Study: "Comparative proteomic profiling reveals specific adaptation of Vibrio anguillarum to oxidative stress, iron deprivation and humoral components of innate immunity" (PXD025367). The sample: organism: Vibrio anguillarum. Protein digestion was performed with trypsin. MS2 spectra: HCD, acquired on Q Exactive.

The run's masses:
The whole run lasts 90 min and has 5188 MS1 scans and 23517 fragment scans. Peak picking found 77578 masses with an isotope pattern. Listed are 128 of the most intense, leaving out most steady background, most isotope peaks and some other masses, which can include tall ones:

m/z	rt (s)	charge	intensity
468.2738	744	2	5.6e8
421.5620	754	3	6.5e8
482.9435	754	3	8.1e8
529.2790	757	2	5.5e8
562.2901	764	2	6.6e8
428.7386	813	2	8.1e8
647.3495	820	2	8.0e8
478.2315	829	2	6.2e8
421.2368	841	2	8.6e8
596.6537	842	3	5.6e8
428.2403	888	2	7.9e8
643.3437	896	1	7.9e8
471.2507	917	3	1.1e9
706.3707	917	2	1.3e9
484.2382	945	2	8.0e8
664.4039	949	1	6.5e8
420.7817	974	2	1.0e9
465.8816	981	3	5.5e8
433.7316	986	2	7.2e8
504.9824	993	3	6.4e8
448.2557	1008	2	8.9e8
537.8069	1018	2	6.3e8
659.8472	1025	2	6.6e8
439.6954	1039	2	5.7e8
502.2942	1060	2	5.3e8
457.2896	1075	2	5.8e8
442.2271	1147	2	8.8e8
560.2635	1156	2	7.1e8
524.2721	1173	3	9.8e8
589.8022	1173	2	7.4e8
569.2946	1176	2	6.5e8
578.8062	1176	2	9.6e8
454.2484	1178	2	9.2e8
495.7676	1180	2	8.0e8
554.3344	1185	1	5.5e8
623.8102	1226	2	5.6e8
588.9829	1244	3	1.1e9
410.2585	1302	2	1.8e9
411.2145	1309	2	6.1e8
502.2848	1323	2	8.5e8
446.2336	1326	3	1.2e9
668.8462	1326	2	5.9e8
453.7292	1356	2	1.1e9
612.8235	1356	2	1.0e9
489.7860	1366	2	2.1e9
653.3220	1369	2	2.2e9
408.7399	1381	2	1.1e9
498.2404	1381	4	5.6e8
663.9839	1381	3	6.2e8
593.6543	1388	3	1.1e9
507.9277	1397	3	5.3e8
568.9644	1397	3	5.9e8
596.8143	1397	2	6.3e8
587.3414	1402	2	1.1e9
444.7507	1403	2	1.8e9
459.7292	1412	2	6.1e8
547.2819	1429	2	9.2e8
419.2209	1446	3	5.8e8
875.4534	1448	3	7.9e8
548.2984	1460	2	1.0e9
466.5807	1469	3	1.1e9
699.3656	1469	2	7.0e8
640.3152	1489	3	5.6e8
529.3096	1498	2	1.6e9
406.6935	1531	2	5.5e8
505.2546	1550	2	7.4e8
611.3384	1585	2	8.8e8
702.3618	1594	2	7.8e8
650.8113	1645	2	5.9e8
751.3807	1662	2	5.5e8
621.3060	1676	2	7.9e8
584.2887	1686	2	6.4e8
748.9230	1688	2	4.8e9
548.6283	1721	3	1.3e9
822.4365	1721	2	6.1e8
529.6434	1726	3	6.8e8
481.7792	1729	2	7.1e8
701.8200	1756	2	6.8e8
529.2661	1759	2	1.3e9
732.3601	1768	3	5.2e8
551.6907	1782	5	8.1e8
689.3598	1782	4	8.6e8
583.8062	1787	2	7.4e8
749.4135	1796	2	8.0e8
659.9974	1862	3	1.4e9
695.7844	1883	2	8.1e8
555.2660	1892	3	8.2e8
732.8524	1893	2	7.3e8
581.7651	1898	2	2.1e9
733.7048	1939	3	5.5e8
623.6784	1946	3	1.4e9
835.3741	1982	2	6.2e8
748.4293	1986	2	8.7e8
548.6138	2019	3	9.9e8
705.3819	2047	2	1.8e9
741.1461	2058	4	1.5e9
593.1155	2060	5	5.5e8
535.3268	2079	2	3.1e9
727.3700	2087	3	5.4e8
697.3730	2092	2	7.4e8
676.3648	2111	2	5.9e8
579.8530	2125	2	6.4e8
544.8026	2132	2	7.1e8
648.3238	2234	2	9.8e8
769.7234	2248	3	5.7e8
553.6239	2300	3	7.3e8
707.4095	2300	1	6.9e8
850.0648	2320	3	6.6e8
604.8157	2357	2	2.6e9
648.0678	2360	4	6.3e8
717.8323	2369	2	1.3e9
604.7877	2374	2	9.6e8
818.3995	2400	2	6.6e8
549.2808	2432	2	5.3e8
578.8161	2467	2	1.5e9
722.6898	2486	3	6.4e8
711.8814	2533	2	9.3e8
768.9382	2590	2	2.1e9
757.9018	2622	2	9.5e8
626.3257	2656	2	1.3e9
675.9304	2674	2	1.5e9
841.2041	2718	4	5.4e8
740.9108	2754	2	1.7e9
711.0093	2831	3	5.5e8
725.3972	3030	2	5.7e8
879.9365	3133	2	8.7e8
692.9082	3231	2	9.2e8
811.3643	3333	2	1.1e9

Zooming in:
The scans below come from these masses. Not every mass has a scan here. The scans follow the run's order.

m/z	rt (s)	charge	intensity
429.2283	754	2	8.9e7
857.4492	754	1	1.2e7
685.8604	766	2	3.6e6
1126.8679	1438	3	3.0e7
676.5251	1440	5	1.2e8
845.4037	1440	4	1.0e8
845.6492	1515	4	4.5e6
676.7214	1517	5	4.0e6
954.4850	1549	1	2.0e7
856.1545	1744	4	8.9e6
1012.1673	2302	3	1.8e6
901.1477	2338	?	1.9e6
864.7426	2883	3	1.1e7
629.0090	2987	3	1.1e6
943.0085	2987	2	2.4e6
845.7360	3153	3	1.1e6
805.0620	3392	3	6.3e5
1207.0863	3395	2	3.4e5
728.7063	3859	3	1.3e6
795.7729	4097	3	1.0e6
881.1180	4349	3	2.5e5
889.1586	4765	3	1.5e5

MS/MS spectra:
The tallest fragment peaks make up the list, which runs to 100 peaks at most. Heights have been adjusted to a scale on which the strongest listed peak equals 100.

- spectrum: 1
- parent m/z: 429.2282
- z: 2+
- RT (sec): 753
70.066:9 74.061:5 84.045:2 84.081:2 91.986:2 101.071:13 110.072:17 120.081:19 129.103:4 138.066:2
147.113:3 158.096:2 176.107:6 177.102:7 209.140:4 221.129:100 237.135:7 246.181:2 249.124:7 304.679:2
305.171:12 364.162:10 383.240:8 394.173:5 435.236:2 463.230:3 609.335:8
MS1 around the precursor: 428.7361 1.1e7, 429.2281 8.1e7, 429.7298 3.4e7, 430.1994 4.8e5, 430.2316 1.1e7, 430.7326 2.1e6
Ranked matches:
  TFPEHVK (probable)
Assigned peaks: P immonium at 70.066 | a1 at 74.061 | E-H2O immonium at 84.045 | K-NH3 immonium at 84.081 | H immonium at 110.072 | F immonium at 120.081 | y1-H2O at 129.103 | y1 at 147.113 | internal HV-CO at 209.140 | a2 at 221.129 | internal HV at 237.135 | y2 at 246.181 | b2 at 249.124 | y5^2 at 305.171 | internal PEH at 364.162 | y3 at 383.240 | internal PEHV at 463.230 | y5 at 609.335

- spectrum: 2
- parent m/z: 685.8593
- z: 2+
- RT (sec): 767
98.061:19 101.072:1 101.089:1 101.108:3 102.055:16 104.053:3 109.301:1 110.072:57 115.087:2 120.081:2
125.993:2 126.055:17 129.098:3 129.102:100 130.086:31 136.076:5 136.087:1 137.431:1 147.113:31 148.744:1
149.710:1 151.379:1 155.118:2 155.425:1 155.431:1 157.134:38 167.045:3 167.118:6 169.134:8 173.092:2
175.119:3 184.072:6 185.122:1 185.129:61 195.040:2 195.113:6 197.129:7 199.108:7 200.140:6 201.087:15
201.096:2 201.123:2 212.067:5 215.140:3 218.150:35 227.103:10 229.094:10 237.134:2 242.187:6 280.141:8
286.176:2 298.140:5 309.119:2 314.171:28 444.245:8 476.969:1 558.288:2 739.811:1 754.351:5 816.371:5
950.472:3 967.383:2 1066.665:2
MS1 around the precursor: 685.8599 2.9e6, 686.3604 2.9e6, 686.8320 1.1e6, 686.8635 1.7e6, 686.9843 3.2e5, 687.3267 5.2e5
Ranked matches:
  IAELKEENPEAK (favoured)
Assigned peaks: K immonium at 101.108 | E immonium at 102.055 | y1-H2O at 129.102 | y1-NH3 at 130.086 | y1 at 147.113 | a2 at 157.134 | b2-H2O at 167.118 | b2 at 185.129 | y2-H2O at 200.140 | y2-NH3 at 201.123 | y2 at 218.150 | a3 at 286.176 | internal PEA at 298.140 | b3 at 314.171 | y4 at 444.245 | y5 at 558.288 | y7 at 816.371

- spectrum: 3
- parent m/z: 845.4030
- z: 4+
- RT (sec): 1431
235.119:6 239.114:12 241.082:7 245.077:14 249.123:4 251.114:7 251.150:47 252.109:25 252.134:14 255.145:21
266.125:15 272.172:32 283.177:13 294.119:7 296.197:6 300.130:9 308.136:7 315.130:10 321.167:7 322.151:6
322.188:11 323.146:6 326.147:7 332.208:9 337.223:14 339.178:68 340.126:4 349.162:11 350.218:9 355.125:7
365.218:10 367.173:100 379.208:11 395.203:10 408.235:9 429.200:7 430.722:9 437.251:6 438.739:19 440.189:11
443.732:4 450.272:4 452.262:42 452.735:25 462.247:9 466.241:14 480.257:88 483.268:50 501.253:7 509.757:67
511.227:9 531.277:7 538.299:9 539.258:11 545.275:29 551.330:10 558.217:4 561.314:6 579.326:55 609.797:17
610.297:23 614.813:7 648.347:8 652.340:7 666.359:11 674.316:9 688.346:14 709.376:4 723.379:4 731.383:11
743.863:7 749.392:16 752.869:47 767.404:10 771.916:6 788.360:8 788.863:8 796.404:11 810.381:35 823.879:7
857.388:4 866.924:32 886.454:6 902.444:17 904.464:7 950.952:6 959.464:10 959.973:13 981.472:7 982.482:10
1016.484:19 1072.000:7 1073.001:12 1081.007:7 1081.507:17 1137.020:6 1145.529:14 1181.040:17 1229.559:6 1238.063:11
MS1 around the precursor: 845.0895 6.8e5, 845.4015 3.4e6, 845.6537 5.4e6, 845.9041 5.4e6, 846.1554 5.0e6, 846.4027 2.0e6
Ranked matches:
  TGAHLVSTHNAEENNALDEFTQWSSRPNPR (secure)
Assigned peaks: internal TH at 239.114 | internal DE at 245.077 | internal FT at 249.123 | internal HL at 251.150 | internal HN at 252.109 | y2-NH3 at 255.145 | internal GAH at 266.125 | y2 at 272.172 | internal NNA at 300.130 | internal STH-H2O at 308.136 | internal NAE at 315.130 | internal AHL at 322.188 | internal HNA at 323.146 | internal STH at 326.147 | a4 at 339.178 | b4-H2O at 349.162 | internal HLV at 350.218 | b4 at 367.173 | internal GAHL at 379.208 | internal ALDE at 429.200 | internal HLVS at 437.251 | internal STHN at 440.189 | b9-H2O^2 at 443.732 | a5 at 452.262 | b9^2 at 452.735 | b5-H2O at 462.247 | y4-NH3 at 466.241 | b5 at 480.257 | y4 at 483.268 | b10^2 at 509.757 | b11^2 at 545.275 | a6 at 551.330 | b6-H2O at 561.314 | b6 at 579.326 | b12^2 at 609.797 | b12^2 isotope at 610.297 | y10^2 at 614.813 | b7-H2O at 648.347 | b7 at 666.359 | b13^2 at 674.316 | y11^2 at 688.346 | y6-NH3 at 709.376 | y12-H2O^2 at 743.863 | b8-H2O at 749.392 | y12^2 at 752.869 | b8 at 767.404 | b15^2 at 788.360 | b15^2 isotope at 788.863 | y7-NH3 at 796.404 | y13^2 at 810.381 | b16^2 at 823.879 | y14^2 at 866.924 | b9-H2O at 886.454 | y15^2 at 902.444 | b9 at 904.464 | y16-NH3^2 at 950.952 | y16^2 at 959.464 | y16^2 isotope at 959.973 | y8-NH3 at 982.482 | y17^2 at 1016.484 | y18-H2O^2 at 1072.000 | y18^2 at 1081.007 | y18^2 isotope at 1081.507 | y19-NH3^2 at 1137.020 | y19^2 at 1145.529 | y20^2 at 1181.040 | y21-NH3^2 at 1229.559 | y21^2 at 1238.063

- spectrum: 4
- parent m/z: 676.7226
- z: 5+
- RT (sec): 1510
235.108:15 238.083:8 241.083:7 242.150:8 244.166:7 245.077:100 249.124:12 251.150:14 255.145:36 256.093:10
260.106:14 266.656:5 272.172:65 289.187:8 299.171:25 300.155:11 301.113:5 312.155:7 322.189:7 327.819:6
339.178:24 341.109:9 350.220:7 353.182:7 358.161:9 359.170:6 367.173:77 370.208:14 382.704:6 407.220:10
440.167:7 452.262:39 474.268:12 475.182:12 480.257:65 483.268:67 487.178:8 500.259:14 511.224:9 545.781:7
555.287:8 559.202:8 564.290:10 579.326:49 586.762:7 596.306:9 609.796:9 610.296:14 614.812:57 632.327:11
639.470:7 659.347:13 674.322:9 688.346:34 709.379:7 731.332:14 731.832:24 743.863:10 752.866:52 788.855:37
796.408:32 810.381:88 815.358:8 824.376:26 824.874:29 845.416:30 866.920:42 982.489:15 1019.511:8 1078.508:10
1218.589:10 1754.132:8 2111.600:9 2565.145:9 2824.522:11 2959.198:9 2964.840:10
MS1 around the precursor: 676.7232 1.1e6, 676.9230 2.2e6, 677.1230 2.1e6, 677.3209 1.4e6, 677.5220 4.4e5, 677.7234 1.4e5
Relative to scan 3, the neutral mass is about 0.99 Da heavier. Recurring here: scan 3's b13^2, y2, y4, y10^2, y11^2, y12^2, y13^2 and y14^2. Shifted by that mass, divided by the ion's charge: scan 3's b15^2 to 788.855, b16^2 to 824.376.
Ranked matches:
  TGAHLVSTHNAEEN(+0.98)NALDEFTQWSSRPNPR (favoured)
  TGAHLVSTHNAEENN(+0.98)ALDEFTQWSSRPNPR (outside chance)
Assigned peaks, taking the likeliest candidate: internal EN(+0.98) at 245.077 | internal FT at 249.124 | internal HL at 251.150 | y2-NH3 at 255.145 | y2 at 272.172 | internal NAL at 299.171 | internal ALD at 300.155 | internal N(+0.98)NA at 301.113 | internal AHL at 322.189 | a4 at 339.178 | internal HLV at 350.220 | internal LDE at 358.161 | b4 at 367.173 | y7^2 at 407.220 | a5 at 452.262 | b5 at 480.257 | y4 at 483.268 | y8^2 at 500.259 | y9-H2O^2 at 555.287 | y9^2 at 564.290 | b6 at 579.326 | b12^2 at 609.796 | b12^2 isotope at 610.296 | y10^2 at 614.812 | b13^2 at 674.322 | y11^2 at 688.346 | y6-NH3 at 709.379 | b14^2 at 731.832 | y12-H2O^2 at 743.863 | y12^2 at 752.866 | b15^2 at 788.855 | y7-NH3 at 796.408 | y13^2 at 810.381 | b16-H2O^2 at 815.358 | b16^2 at 824.376 | b16^2 isotope at 824.874 | y14^2 at 866.920 | y8-NH3 at 982.489 | b12 at 1218.589

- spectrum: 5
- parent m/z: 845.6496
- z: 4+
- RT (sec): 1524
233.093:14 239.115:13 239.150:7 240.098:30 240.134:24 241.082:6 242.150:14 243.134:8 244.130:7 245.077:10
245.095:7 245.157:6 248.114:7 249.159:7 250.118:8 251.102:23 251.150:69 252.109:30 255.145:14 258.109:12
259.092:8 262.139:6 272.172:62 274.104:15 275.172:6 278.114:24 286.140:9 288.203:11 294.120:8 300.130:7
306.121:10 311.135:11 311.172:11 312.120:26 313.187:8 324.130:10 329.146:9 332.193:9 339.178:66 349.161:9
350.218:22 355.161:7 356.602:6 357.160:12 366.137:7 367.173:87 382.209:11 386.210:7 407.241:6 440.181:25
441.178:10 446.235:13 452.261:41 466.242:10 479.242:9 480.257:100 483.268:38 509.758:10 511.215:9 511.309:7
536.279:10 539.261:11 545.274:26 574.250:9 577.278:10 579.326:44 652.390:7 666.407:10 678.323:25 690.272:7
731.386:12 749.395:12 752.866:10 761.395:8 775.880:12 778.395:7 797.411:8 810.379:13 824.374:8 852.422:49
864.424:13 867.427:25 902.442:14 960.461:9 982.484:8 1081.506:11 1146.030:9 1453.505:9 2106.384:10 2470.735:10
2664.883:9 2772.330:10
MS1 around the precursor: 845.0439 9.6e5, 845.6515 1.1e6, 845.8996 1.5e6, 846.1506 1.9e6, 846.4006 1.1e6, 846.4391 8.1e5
Compared with scan 3, this peptide measures about 0.99 Da heavier. Recurring here: that scan's b6, b10^2, b11^2, y2, y4, y12^2, y13^2 and y15^2. Shifted by that mass, divided by the ion's charge: that scan's b16^2 to 824.374, y18^2 to 1081.506, y19^2 to 1146.030.
Ranked matches:
  TGAHLVSTHNAEENN(+0.98)ALDEFTQWSSRPNPR (uncertain)
  TGAHLVSTHNAEEN(+0.98)NALDEFTQWSSRPNPR (uncertain)
Assigned peaks, taking the likeliest candidate: y2-NH3 at 255.145 | y2 at 272.172 | a4 at 339.178 | b4-H2O at 349.161 | internal HLV at 350.218 | b4 at 367.173 | a5 at 452.261 | y4-NH3 at 466.242 | b5 at 480.257 | y4 at 483.268 | b10^2 at 509.758 | b11^2 at 545.274 | b6 at 579.326 | y17^3 at 678.323 | b8-H2O at 749.395 | y12^2 at 752.866 | y13^2 at 810.379 | b16^2 at 824.374 | y15^2 at 902.442 | y8-NH3 at 982.484 | y18^2 at 1081.506 | y19^2 at 1146.030

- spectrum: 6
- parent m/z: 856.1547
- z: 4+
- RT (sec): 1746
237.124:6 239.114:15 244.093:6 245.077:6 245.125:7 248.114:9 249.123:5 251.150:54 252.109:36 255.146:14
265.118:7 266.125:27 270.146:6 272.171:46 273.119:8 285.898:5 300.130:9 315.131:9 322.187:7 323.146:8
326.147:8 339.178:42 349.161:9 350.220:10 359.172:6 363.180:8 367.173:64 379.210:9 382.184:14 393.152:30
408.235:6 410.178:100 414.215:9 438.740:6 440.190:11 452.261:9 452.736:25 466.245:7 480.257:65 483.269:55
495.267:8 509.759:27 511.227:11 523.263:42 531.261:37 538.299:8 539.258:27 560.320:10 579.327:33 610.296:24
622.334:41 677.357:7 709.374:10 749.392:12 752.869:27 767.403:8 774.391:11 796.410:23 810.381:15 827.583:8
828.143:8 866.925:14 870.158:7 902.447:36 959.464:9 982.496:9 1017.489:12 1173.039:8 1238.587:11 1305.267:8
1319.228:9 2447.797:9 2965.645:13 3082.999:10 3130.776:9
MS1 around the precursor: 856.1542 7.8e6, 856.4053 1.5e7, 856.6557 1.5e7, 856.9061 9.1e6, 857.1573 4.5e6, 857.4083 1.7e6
Ranked matches: unknown

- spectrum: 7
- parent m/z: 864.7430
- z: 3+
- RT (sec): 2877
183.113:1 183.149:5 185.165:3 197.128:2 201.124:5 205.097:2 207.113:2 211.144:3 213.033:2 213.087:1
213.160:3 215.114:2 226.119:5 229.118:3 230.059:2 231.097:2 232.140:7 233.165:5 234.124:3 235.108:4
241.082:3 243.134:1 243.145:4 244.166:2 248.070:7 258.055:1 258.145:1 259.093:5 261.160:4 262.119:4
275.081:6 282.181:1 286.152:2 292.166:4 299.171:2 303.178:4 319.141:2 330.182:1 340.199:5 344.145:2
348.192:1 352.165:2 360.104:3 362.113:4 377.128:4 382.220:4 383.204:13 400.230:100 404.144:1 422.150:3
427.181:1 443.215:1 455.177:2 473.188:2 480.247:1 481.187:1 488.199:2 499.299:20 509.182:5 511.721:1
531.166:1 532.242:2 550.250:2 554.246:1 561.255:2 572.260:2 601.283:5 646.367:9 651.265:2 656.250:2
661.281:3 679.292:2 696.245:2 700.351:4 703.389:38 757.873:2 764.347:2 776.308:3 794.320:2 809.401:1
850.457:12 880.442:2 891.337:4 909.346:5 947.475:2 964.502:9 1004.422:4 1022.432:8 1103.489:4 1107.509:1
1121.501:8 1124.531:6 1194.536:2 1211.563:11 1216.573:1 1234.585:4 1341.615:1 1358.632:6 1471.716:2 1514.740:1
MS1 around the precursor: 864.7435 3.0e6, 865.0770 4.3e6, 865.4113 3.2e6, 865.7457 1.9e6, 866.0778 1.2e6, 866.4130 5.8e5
Ranked matches:
  EEYKEDDIVLFSC(+57.02)NFGFVPAGR (secure)
Assigned peaks: internal IV-CO at 185.165 | internal VP at 197.128 | internal DI-CO at 201.124 | internal FG at 205.097 | internal FS-CO at 207.113 | internal IV at 213.160 | y2-NH3 at 215.114 | internal PAG at 226.119 | internal DI at 229.118 | internal SC(+57.02)-H2O at 230.059 | a2 at 231.097 | y2 at 232.140 | internal LF-CO at 233.165 | internal NF-CO at 234.124 | internal FS at 235.108 | b2-H2O at 241.082 | internal SC(+57.02) at 248.070 | internal KE at 258.145 | b2 at 259.093 | internal LF at 261.160 | internal NF at 262.119 | internal C(+57.02)N at 275.081 | y3-NH3 at 286.152 | internal YK at 292.166 | y3 at 303.178 | internal NFG at 319.141 | internal LFS-H2O at 330.182 | internal DDI at 344.145 | internal LFS at 348.192 | internal FGF at 352.165 | internal EDD at 360.104 | internal SC(+57.02)N at 362.113 | y4-H2O at 382.220 | y4-NH3 at 383.204 | y4 at 400.230 | b3-H2O at 404.144 | internal C(+57.02)NF at 422.150 | internal DDIV at 443.215 | b7^2 at 455.177 | internal EDDI at 473.188 | internal KEDD at 488.199 | y5 at 499.299 | internal FSC(+57.02)N at 509.182 | b8^2 at 511.721 | b4-H2O at 532.242 | b4 at 550.250 | b9^2 at 561.255 | y6 at 646.367 | b5-H2O at 661.281 | b5 at 679.292 | y7 at 703.389 | b6-H2O at 776.308 | b6 at 794.320 | y8 at 850.457 | b7-H2O at 891.337 | b7 at 909.346 | y9-NH3 at 947.475 | y9 at 964.502 | b8-H2O at 1004.422 | b8 at 1022.432 | b9-H2O at 1103.489 | y10-NH3 at 1107.509 | b9 at 1121.501 | y10 at 1124.531 | y11-NH3 at 1194.536 | y11 at 1211.563 | b10-H2O at 1216.573 | b10 at 1234.585 | y12-NH3 at 1341.615 | y12 at 1358.632 | y13 at 1471.716

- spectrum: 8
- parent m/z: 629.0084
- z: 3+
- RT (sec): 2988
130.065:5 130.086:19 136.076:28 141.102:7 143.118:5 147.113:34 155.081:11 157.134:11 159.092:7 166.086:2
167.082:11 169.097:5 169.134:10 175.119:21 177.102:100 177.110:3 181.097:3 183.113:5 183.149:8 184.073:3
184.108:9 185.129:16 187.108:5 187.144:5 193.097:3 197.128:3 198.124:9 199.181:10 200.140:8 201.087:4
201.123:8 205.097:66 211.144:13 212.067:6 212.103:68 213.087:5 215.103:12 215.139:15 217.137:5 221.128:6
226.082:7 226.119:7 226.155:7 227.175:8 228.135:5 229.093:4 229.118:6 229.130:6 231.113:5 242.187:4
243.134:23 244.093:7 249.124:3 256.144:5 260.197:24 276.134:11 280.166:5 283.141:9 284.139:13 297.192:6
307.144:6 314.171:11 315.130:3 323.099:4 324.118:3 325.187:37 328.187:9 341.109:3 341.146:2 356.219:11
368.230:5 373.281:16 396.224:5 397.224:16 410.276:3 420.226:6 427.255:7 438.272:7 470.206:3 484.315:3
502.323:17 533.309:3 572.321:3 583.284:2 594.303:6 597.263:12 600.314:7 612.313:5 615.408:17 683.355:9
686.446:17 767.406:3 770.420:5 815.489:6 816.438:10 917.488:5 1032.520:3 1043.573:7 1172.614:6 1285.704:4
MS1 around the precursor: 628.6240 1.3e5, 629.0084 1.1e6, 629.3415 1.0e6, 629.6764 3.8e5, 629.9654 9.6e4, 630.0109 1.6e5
Ranked matches:
  GFAPNILENNEALELLK (secure)
Assigned peaks: y1-NH3 at 130.086 | y1 at 147.113 | a2 at 177.102 | y3^2 at 187.144 | b2 at 205.097 | y2-H2O at 242.187 | y2 at 260.197 | b3 at 276.134 | internal APN at 283.141 | internal EAL at 314.171 | internal NEA at 315.130 | internal PNI at 325.187 | internal ILE at 356.219 | y3 at 373.281 | internal APNI at 396.224 | internal ALEL at 427.255 | internal PNIL at 438.272 | b5-NH3 at 470.206 | y4-H2O at 484.315 | y4 at 502.323 | a6 at 572.321 | b6-NH3 at 583.284 | b6 at 600.314 | y5 at 615.408 | y6 at 686.446 | y7 at 815.489 | y9 at 1043.573 | y10 at 1172.614 | y11 at 1285.704

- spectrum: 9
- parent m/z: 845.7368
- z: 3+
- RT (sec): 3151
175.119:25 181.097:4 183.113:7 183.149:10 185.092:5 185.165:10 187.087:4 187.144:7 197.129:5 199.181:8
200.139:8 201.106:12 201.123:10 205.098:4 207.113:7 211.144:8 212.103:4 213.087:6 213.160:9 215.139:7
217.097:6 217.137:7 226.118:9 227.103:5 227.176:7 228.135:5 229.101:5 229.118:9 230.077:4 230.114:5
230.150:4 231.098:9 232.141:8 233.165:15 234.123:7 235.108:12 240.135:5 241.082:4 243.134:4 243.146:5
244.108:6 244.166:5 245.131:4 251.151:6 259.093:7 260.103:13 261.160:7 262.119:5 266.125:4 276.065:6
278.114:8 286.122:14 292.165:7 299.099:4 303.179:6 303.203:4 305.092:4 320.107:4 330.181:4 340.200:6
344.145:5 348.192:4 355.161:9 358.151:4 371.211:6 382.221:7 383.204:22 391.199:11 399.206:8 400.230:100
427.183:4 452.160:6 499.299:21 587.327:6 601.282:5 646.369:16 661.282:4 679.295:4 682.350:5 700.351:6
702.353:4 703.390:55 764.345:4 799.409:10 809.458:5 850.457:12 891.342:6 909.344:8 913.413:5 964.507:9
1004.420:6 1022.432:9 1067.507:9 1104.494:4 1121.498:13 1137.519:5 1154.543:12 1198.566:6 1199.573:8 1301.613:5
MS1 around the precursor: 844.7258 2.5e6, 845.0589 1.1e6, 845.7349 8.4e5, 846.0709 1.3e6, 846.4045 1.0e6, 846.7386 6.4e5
Compared with scan 7, the neutral mass is about 57.02 Da lighter. Recurring here: scan 7's y2, y3, y4, y5, y6, y7, y8 and y9. Shifted by that mass: that scan's y10 to 1067.507, y11 to 1154.543, y12 to 1301.613.
Ranked matches:
  EEYKEDDIVLFSCNFGFVPAGR (secure)
Assigned peaks: y1 at 175.119 | internal IV-CO at 185.165 | internal VP at 197.129 | internal DI-CO at 201.123 | internal FG at 205.098 | internal FS-CO at 207.113 | internal IV at 213.160 | internal FS-H2O at 217.097 | internal PAG at 226.118 | internal DI at 229.118 | a2 at 231.098 | y2 at 232.141 | internal LF-CO at 233.165 | internal NF-CO at 234.123 | internal FS at 235.108 | b2-H2O at 241.082 | b2 at 259.093 | internal LF at 261.160 | internal NF at 262.119 | internal YK at 292.165 | y3 at 303.179 | internal SCN at 305.092 | internal LFS-H2O at 330.181 | internal DDI at 344.145 | internal LFS at 348.192 | y4-H2O at 382.221 | y4-NH3 at 383.204 | y4 at 400.230 | internal FSCN at 452.160 | y5 at 499.299 | y6 at 646.369 | b5-H2O at 661.282 | b5 at 679.295 | y7 at 703.390 | y8 at 850.457 | b7-H2O at 891.342 | b7 at 909.344 | y9 at 964.507 | b8-H2O at 1004.420 | b8 at 1022.432 | y10 at 1067.507 | b9 at 1121.498 | y11-NH3 at 1137.519 | y11 at 1154.543 | y12 at 1301.613

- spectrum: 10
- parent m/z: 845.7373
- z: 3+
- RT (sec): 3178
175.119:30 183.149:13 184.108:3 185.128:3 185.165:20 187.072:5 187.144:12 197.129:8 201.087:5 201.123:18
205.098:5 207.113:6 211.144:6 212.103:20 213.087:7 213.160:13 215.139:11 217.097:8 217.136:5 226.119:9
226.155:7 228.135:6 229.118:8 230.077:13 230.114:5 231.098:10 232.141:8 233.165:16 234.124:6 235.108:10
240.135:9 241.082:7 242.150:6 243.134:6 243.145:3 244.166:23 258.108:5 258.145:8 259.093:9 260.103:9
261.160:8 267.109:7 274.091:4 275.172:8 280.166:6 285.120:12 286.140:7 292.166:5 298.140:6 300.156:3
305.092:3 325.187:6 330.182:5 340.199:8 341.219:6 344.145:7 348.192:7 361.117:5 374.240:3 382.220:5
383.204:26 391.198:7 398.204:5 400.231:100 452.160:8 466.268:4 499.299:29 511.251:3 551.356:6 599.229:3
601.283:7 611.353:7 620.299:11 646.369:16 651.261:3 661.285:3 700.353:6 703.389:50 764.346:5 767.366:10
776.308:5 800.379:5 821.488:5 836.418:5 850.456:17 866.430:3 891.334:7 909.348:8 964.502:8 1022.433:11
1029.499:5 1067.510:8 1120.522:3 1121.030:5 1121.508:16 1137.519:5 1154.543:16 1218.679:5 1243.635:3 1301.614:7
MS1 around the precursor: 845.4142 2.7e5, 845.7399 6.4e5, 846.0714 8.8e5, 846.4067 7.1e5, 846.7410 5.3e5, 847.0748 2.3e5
Same precursor as scan 9 and at about the same time. Recurring here: scan 9's y5, y6, y7, y8, y9, y10, y11 and y12.
Ranked matches:
  EEYKEDDIVLFSCNFGFVPAGR (secure)
Assigned peaks: y1 at 175.119 | internal IV-CO at 185.165 | internal VP at 197.129 | internal DI-CO at 201.123 | internal FG at 205.098 | internal FS-CO at 207.113 | internal IV at 213.160 | internal FS-H2O at 217.097 | internal PAG at 226.119 | internal DI at 229.118 | a2 at 231.098 | y2 at 232.141 | internal LF-CO at 233.165 | internal FS at 235.108 | internal KE-H2O at 240.135 | b2-H2O at 241.082 | internal KE at 258.145 | b2 at 259.093 | internal LF at 261.160 | internal YK at 292.166 | internal SCN at 305.092 | internal VPAG at 325.187 | internal LFS-H2O at 330.182 | internal DDI at 344.145 | internal LFS at 348.192 | y4-H2O at 382.220 | y4-NH3 at 383.204 | y4 at 400.231 | internal FSCN at 452.160 | y5 at 499.299 | y6 at 646.369 | b5-H2O at 661.285 | y7 at 703.389 | b6-H2O at 776.308 | y8 at 850.456 | b7-H2O at 891.334 | b7 at 909.348 | y9 at 964.502 | b8 at 1022.433 | y10 at 1067.510 | b9 at 1121.508 | y11-NH3 at 1137.519 | y11 at 1154.543 | y12 at 1301.614

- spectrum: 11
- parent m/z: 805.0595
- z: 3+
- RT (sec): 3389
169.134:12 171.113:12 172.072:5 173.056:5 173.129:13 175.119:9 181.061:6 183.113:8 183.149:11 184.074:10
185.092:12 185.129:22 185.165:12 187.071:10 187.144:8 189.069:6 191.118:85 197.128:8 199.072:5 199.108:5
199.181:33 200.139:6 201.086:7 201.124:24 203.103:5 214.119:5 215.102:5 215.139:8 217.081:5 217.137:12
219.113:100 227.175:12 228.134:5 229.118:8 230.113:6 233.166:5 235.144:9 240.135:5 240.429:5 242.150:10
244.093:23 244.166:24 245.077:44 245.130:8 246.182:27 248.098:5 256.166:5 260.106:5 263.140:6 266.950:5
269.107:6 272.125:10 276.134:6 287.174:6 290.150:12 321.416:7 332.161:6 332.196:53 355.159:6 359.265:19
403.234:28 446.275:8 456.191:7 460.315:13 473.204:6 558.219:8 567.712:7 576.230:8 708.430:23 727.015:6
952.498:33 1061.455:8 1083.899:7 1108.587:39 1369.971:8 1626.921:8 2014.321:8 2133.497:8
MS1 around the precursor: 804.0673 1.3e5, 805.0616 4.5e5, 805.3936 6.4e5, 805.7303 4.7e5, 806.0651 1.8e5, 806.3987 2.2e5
Ranked matches:
  AFLAAGDADGDGMIGVDEFTTLVK (probable)
Assigned peaks: internal IG at 171.113 | internal GD at 173.056 | internal TT-H2O at 185.092 | internal LA at 185.129 | internal DA at 187.071 | internal TL-CO at 187.144 | internal GM at 189.069 | a2 at 191.118 | internal TL-H2O at 197.128 | internal TT at 203.103 | internal VD at 215.102 | internal TL at 215.139 | internal DE-CO at 217.081 | internal MI-CO at 217.137 | b2 at 219.113 | internal AGD at 244.093 | internal DE at 245.077 | internal MI at 245.130 | y2 at 246.182 | internal LAA at 256.166 | internal GVD at 272.125 | b3 at 332.196 | y3 at 359.265 | b4 at 403.234 | y4 at 460.315 | y6 at 708.430 | y8 at 952.498 | b12 at 1061.455 | y10 at 1108.587

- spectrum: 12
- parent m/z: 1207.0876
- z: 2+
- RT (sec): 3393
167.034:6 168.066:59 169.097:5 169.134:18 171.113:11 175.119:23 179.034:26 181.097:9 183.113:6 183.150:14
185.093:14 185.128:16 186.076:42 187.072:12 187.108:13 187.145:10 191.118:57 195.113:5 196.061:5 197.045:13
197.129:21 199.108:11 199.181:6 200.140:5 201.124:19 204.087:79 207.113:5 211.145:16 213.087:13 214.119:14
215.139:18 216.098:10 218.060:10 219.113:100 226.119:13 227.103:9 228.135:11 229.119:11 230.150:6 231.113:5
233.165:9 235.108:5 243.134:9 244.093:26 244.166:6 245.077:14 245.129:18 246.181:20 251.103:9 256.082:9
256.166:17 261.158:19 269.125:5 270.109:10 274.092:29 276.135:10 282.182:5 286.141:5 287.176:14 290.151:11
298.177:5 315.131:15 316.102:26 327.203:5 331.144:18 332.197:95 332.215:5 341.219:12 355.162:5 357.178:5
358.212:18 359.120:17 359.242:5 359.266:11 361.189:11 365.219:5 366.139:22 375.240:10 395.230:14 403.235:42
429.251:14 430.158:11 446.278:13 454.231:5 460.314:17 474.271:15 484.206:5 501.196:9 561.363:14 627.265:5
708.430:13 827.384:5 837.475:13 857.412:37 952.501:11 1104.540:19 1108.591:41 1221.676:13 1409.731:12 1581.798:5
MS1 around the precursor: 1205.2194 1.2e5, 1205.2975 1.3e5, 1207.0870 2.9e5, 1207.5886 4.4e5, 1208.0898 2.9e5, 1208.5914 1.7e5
Same neutral mass as scan 11, at another charge and at about the same time. The peaks in common include that scan's b3, b4, y2, y3, y4, y6, y8 and y10.
Ranked matches:
  AFLAAGDADGDGMIGVDEFTTLVK (secure)
Assigned peaks: a2 at 191.118 | b2 at 219.113 | internal AGD at 244.093 | y2 at 246.181 | internal LAA at 256.166 | internal AAGD at 315.131 | b3 at 332.197 | internal GDAD at 359.120 | y3 at 359.266 | a4 at 375.240 | b4 at 403.235 | a5 at 446.278 | y4 at 460.314 | b5 at 474.271 | y5 at 561.363 | y6 at 708.430 | y7 at 837.475 | y8 at 952.501 | y10 at 1108.591 | y11 at 1221.676 | y13 at 1409.731 | y15 at 1581.798

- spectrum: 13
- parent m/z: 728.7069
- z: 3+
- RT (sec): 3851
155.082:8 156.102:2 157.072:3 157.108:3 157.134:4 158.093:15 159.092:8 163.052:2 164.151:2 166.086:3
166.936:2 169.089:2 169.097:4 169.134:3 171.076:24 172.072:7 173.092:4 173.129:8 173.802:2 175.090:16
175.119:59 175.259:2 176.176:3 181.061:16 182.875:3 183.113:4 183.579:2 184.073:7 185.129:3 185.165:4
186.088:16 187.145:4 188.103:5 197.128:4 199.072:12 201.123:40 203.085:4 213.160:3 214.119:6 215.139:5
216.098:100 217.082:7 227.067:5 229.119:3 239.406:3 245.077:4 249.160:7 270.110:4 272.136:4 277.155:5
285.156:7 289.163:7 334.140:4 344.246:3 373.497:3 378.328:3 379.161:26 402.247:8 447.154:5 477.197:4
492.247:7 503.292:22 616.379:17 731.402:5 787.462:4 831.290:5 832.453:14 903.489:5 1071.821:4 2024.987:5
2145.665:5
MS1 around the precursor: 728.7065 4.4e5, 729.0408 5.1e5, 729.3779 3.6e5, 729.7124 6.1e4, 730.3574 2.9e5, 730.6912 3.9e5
Ranked matches: not identified

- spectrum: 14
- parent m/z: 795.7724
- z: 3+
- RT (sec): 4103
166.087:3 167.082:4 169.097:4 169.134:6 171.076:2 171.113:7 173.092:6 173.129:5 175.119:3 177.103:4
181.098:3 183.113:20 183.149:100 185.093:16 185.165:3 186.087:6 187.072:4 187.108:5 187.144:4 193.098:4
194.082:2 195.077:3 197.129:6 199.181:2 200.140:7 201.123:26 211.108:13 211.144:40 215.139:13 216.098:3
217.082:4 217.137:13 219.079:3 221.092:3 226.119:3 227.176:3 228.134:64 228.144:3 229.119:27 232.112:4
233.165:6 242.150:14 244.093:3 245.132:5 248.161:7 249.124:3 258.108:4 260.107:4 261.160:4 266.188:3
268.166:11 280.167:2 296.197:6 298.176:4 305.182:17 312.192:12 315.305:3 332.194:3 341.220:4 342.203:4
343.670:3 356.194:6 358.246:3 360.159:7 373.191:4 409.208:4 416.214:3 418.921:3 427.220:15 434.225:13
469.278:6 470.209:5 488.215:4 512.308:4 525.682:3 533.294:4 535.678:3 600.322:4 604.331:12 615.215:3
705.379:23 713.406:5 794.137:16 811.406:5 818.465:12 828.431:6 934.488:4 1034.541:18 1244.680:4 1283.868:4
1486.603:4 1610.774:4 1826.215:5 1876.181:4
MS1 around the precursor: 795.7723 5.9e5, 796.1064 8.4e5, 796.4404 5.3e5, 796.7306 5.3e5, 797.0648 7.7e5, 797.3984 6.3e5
Ranked matches:
  LNIQMIDILSPLTDITAVEGTK (secure)
Assigned peaks: a2 at 200.140 | b2-NH3 at 211.108 | b2 at 228.134 | y2 at 248.161 | internal LSP-H2O at 280.167 | internal LSP at 298.176 | y3 at 305.182 | internal PLT at 312.192 | b3 at 341.220 | internal IDI at 342.203 | internal NIQ at 356.194 | internal MID at 360.159 | internal IQM at 373.191 | y4-H2O at 416.214 | internal PLTD at 427.220 | y4 at 434.225 | b4 at 469.278 | y5 at 533.294 | b5 at 600.322 | y6 at 604.331 | y7 at 705.379 | b6 at 713.406 | b7-NH3 at 811.406 | y8 at 818.465 | b7 at 828.431 | y10 at 1034.541 | y12 at 1244.680

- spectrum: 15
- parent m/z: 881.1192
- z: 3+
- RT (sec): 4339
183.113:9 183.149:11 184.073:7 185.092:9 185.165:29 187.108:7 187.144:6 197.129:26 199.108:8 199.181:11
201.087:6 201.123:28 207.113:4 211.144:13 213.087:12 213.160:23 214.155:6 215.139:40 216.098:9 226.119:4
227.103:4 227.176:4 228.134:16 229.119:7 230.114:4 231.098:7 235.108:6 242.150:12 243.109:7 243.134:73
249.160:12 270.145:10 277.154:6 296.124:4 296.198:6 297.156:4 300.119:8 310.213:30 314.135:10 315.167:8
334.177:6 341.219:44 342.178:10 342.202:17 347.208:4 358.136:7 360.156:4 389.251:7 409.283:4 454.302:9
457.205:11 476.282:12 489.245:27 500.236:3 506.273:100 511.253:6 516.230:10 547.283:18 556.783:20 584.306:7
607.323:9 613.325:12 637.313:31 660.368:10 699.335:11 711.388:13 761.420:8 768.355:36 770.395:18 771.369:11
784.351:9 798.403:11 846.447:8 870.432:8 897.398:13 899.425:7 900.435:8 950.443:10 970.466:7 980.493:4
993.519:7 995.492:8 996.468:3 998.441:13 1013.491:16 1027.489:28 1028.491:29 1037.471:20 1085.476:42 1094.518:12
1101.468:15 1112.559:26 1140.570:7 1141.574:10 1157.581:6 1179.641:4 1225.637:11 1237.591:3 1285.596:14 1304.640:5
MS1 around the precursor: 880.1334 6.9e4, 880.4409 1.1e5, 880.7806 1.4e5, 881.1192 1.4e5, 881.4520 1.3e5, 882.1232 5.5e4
Ranked matches:
  LEVGGQDVTNVLLTVSTEM(+15.99)MPSFR picked at isotope +2 (probable)
Assigned peaks: a2 at 215.139 | internal GGQ at 243.109 | b2 at 243.134 | internal VTN-H2O at 297.156 | internal VTN at 315.167 | internal VGGQ at 342.178 | b3 at 342.202 | internal GGQD at 358.136 | y7^2 at 457.205 | y4-NH3 at 489.245 | y4 at 506.273 | b6 at 584.306 | y5 at 637.313 | b7 at 699.335 | y6 at 784.351 | b8 at 798.403 | y8-CH4SO at 950.443 | b10-H2O at 995.492 | b10-NH3 at 996.468 | b10 at 1013.491 | y18^2 at 1028.491 | y9-CH4SO at 1037.471 | y9 at 1101.468 | b11 at 1112.559 | y21-H2O^2 at 1140.570 | b12 at 1225.637 | y11-CH4SO at 1237.591

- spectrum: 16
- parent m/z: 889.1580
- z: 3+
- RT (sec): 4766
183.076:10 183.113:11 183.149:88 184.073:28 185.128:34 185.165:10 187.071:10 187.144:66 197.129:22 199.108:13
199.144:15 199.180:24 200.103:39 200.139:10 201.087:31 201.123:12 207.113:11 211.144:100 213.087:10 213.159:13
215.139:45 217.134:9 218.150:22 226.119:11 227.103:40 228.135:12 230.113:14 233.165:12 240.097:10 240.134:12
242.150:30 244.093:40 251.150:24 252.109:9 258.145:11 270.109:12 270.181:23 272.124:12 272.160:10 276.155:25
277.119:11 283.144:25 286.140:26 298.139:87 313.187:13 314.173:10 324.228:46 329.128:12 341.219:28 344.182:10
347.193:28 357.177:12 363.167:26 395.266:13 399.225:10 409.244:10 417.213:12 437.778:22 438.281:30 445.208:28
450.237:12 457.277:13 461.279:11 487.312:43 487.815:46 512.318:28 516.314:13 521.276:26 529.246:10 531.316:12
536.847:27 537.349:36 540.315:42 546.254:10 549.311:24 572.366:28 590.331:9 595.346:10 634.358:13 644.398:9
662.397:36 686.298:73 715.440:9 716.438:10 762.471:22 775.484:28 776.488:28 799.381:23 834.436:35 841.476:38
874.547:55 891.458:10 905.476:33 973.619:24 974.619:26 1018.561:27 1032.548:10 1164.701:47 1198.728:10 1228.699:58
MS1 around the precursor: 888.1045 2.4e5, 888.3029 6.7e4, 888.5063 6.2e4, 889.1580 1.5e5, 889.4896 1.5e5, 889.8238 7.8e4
Ranked matches:
  LAQNLPDSTLGDLVPLIAEALAM(+15.99)GVK (probable)
Assigned peaks: b2 at 185.128 | b3 at 313.187 | y4 at 450.237 | y5-CH4SO at 457.277 | a5 at 512.318 | y5 at 521.276 | b5 at 540.315 | y6 at 634.358 | y8 at 834.436 | y9-CH4SO at 841.476 | y9 at 905.476 | y10 at 1018.561 | y12-CH4SO at 1164.701 | y12 at 1228.699

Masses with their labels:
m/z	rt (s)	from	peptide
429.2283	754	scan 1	TFPEHVK
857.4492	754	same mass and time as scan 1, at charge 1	TFPEHVK
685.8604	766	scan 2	IAELKEENPEAK (uncertain)
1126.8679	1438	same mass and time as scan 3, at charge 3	TGAHLVSTHNAEENNALDEFTQWSSRPNPR
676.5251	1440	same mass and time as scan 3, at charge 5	TGAHLVSTHNAEENNALDEFTQWSSRPNPR
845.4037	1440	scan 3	TGAHLVSTHNAEENNALDEFTQWSSRPNPR
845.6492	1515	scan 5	TGAHLVSTHNAEENN(+0.98)ALDEFTQWSSRPNPR (site uncertain)
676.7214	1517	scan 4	TGAHLVSTHNAEEN(+0.98)NALDEFTQWSSRPNPR (site uncertain)
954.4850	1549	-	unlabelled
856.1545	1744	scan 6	unlabelled
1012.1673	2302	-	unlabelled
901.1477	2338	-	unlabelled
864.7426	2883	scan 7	EEYKEDDIVLFSC(+57.02)NFGFVPAGR
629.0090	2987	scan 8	GFAPNILENNEALELLK
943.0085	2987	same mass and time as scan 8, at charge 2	GFAPNILENNEALELLK
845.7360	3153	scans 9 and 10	EEYKEDDIVLFSCNFGFVPAGR
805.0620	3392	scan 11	AFLAAGDADGDGMIGVDEFTTLVK
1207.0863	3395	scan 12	AFLAAGDADGDGMIGVDEFTTLVK
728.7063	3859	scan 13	unlabelled
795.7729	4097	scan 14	LNIQMIDILSPLTDITAVEGTK
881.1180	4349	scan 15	LEVGGQDVTNVLLTVSTEM(+15.99)MPSFR picked at isotope +2
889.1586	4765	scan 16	LAQNLPDSTLGDLVPLIAEALAM(+15.99)GVK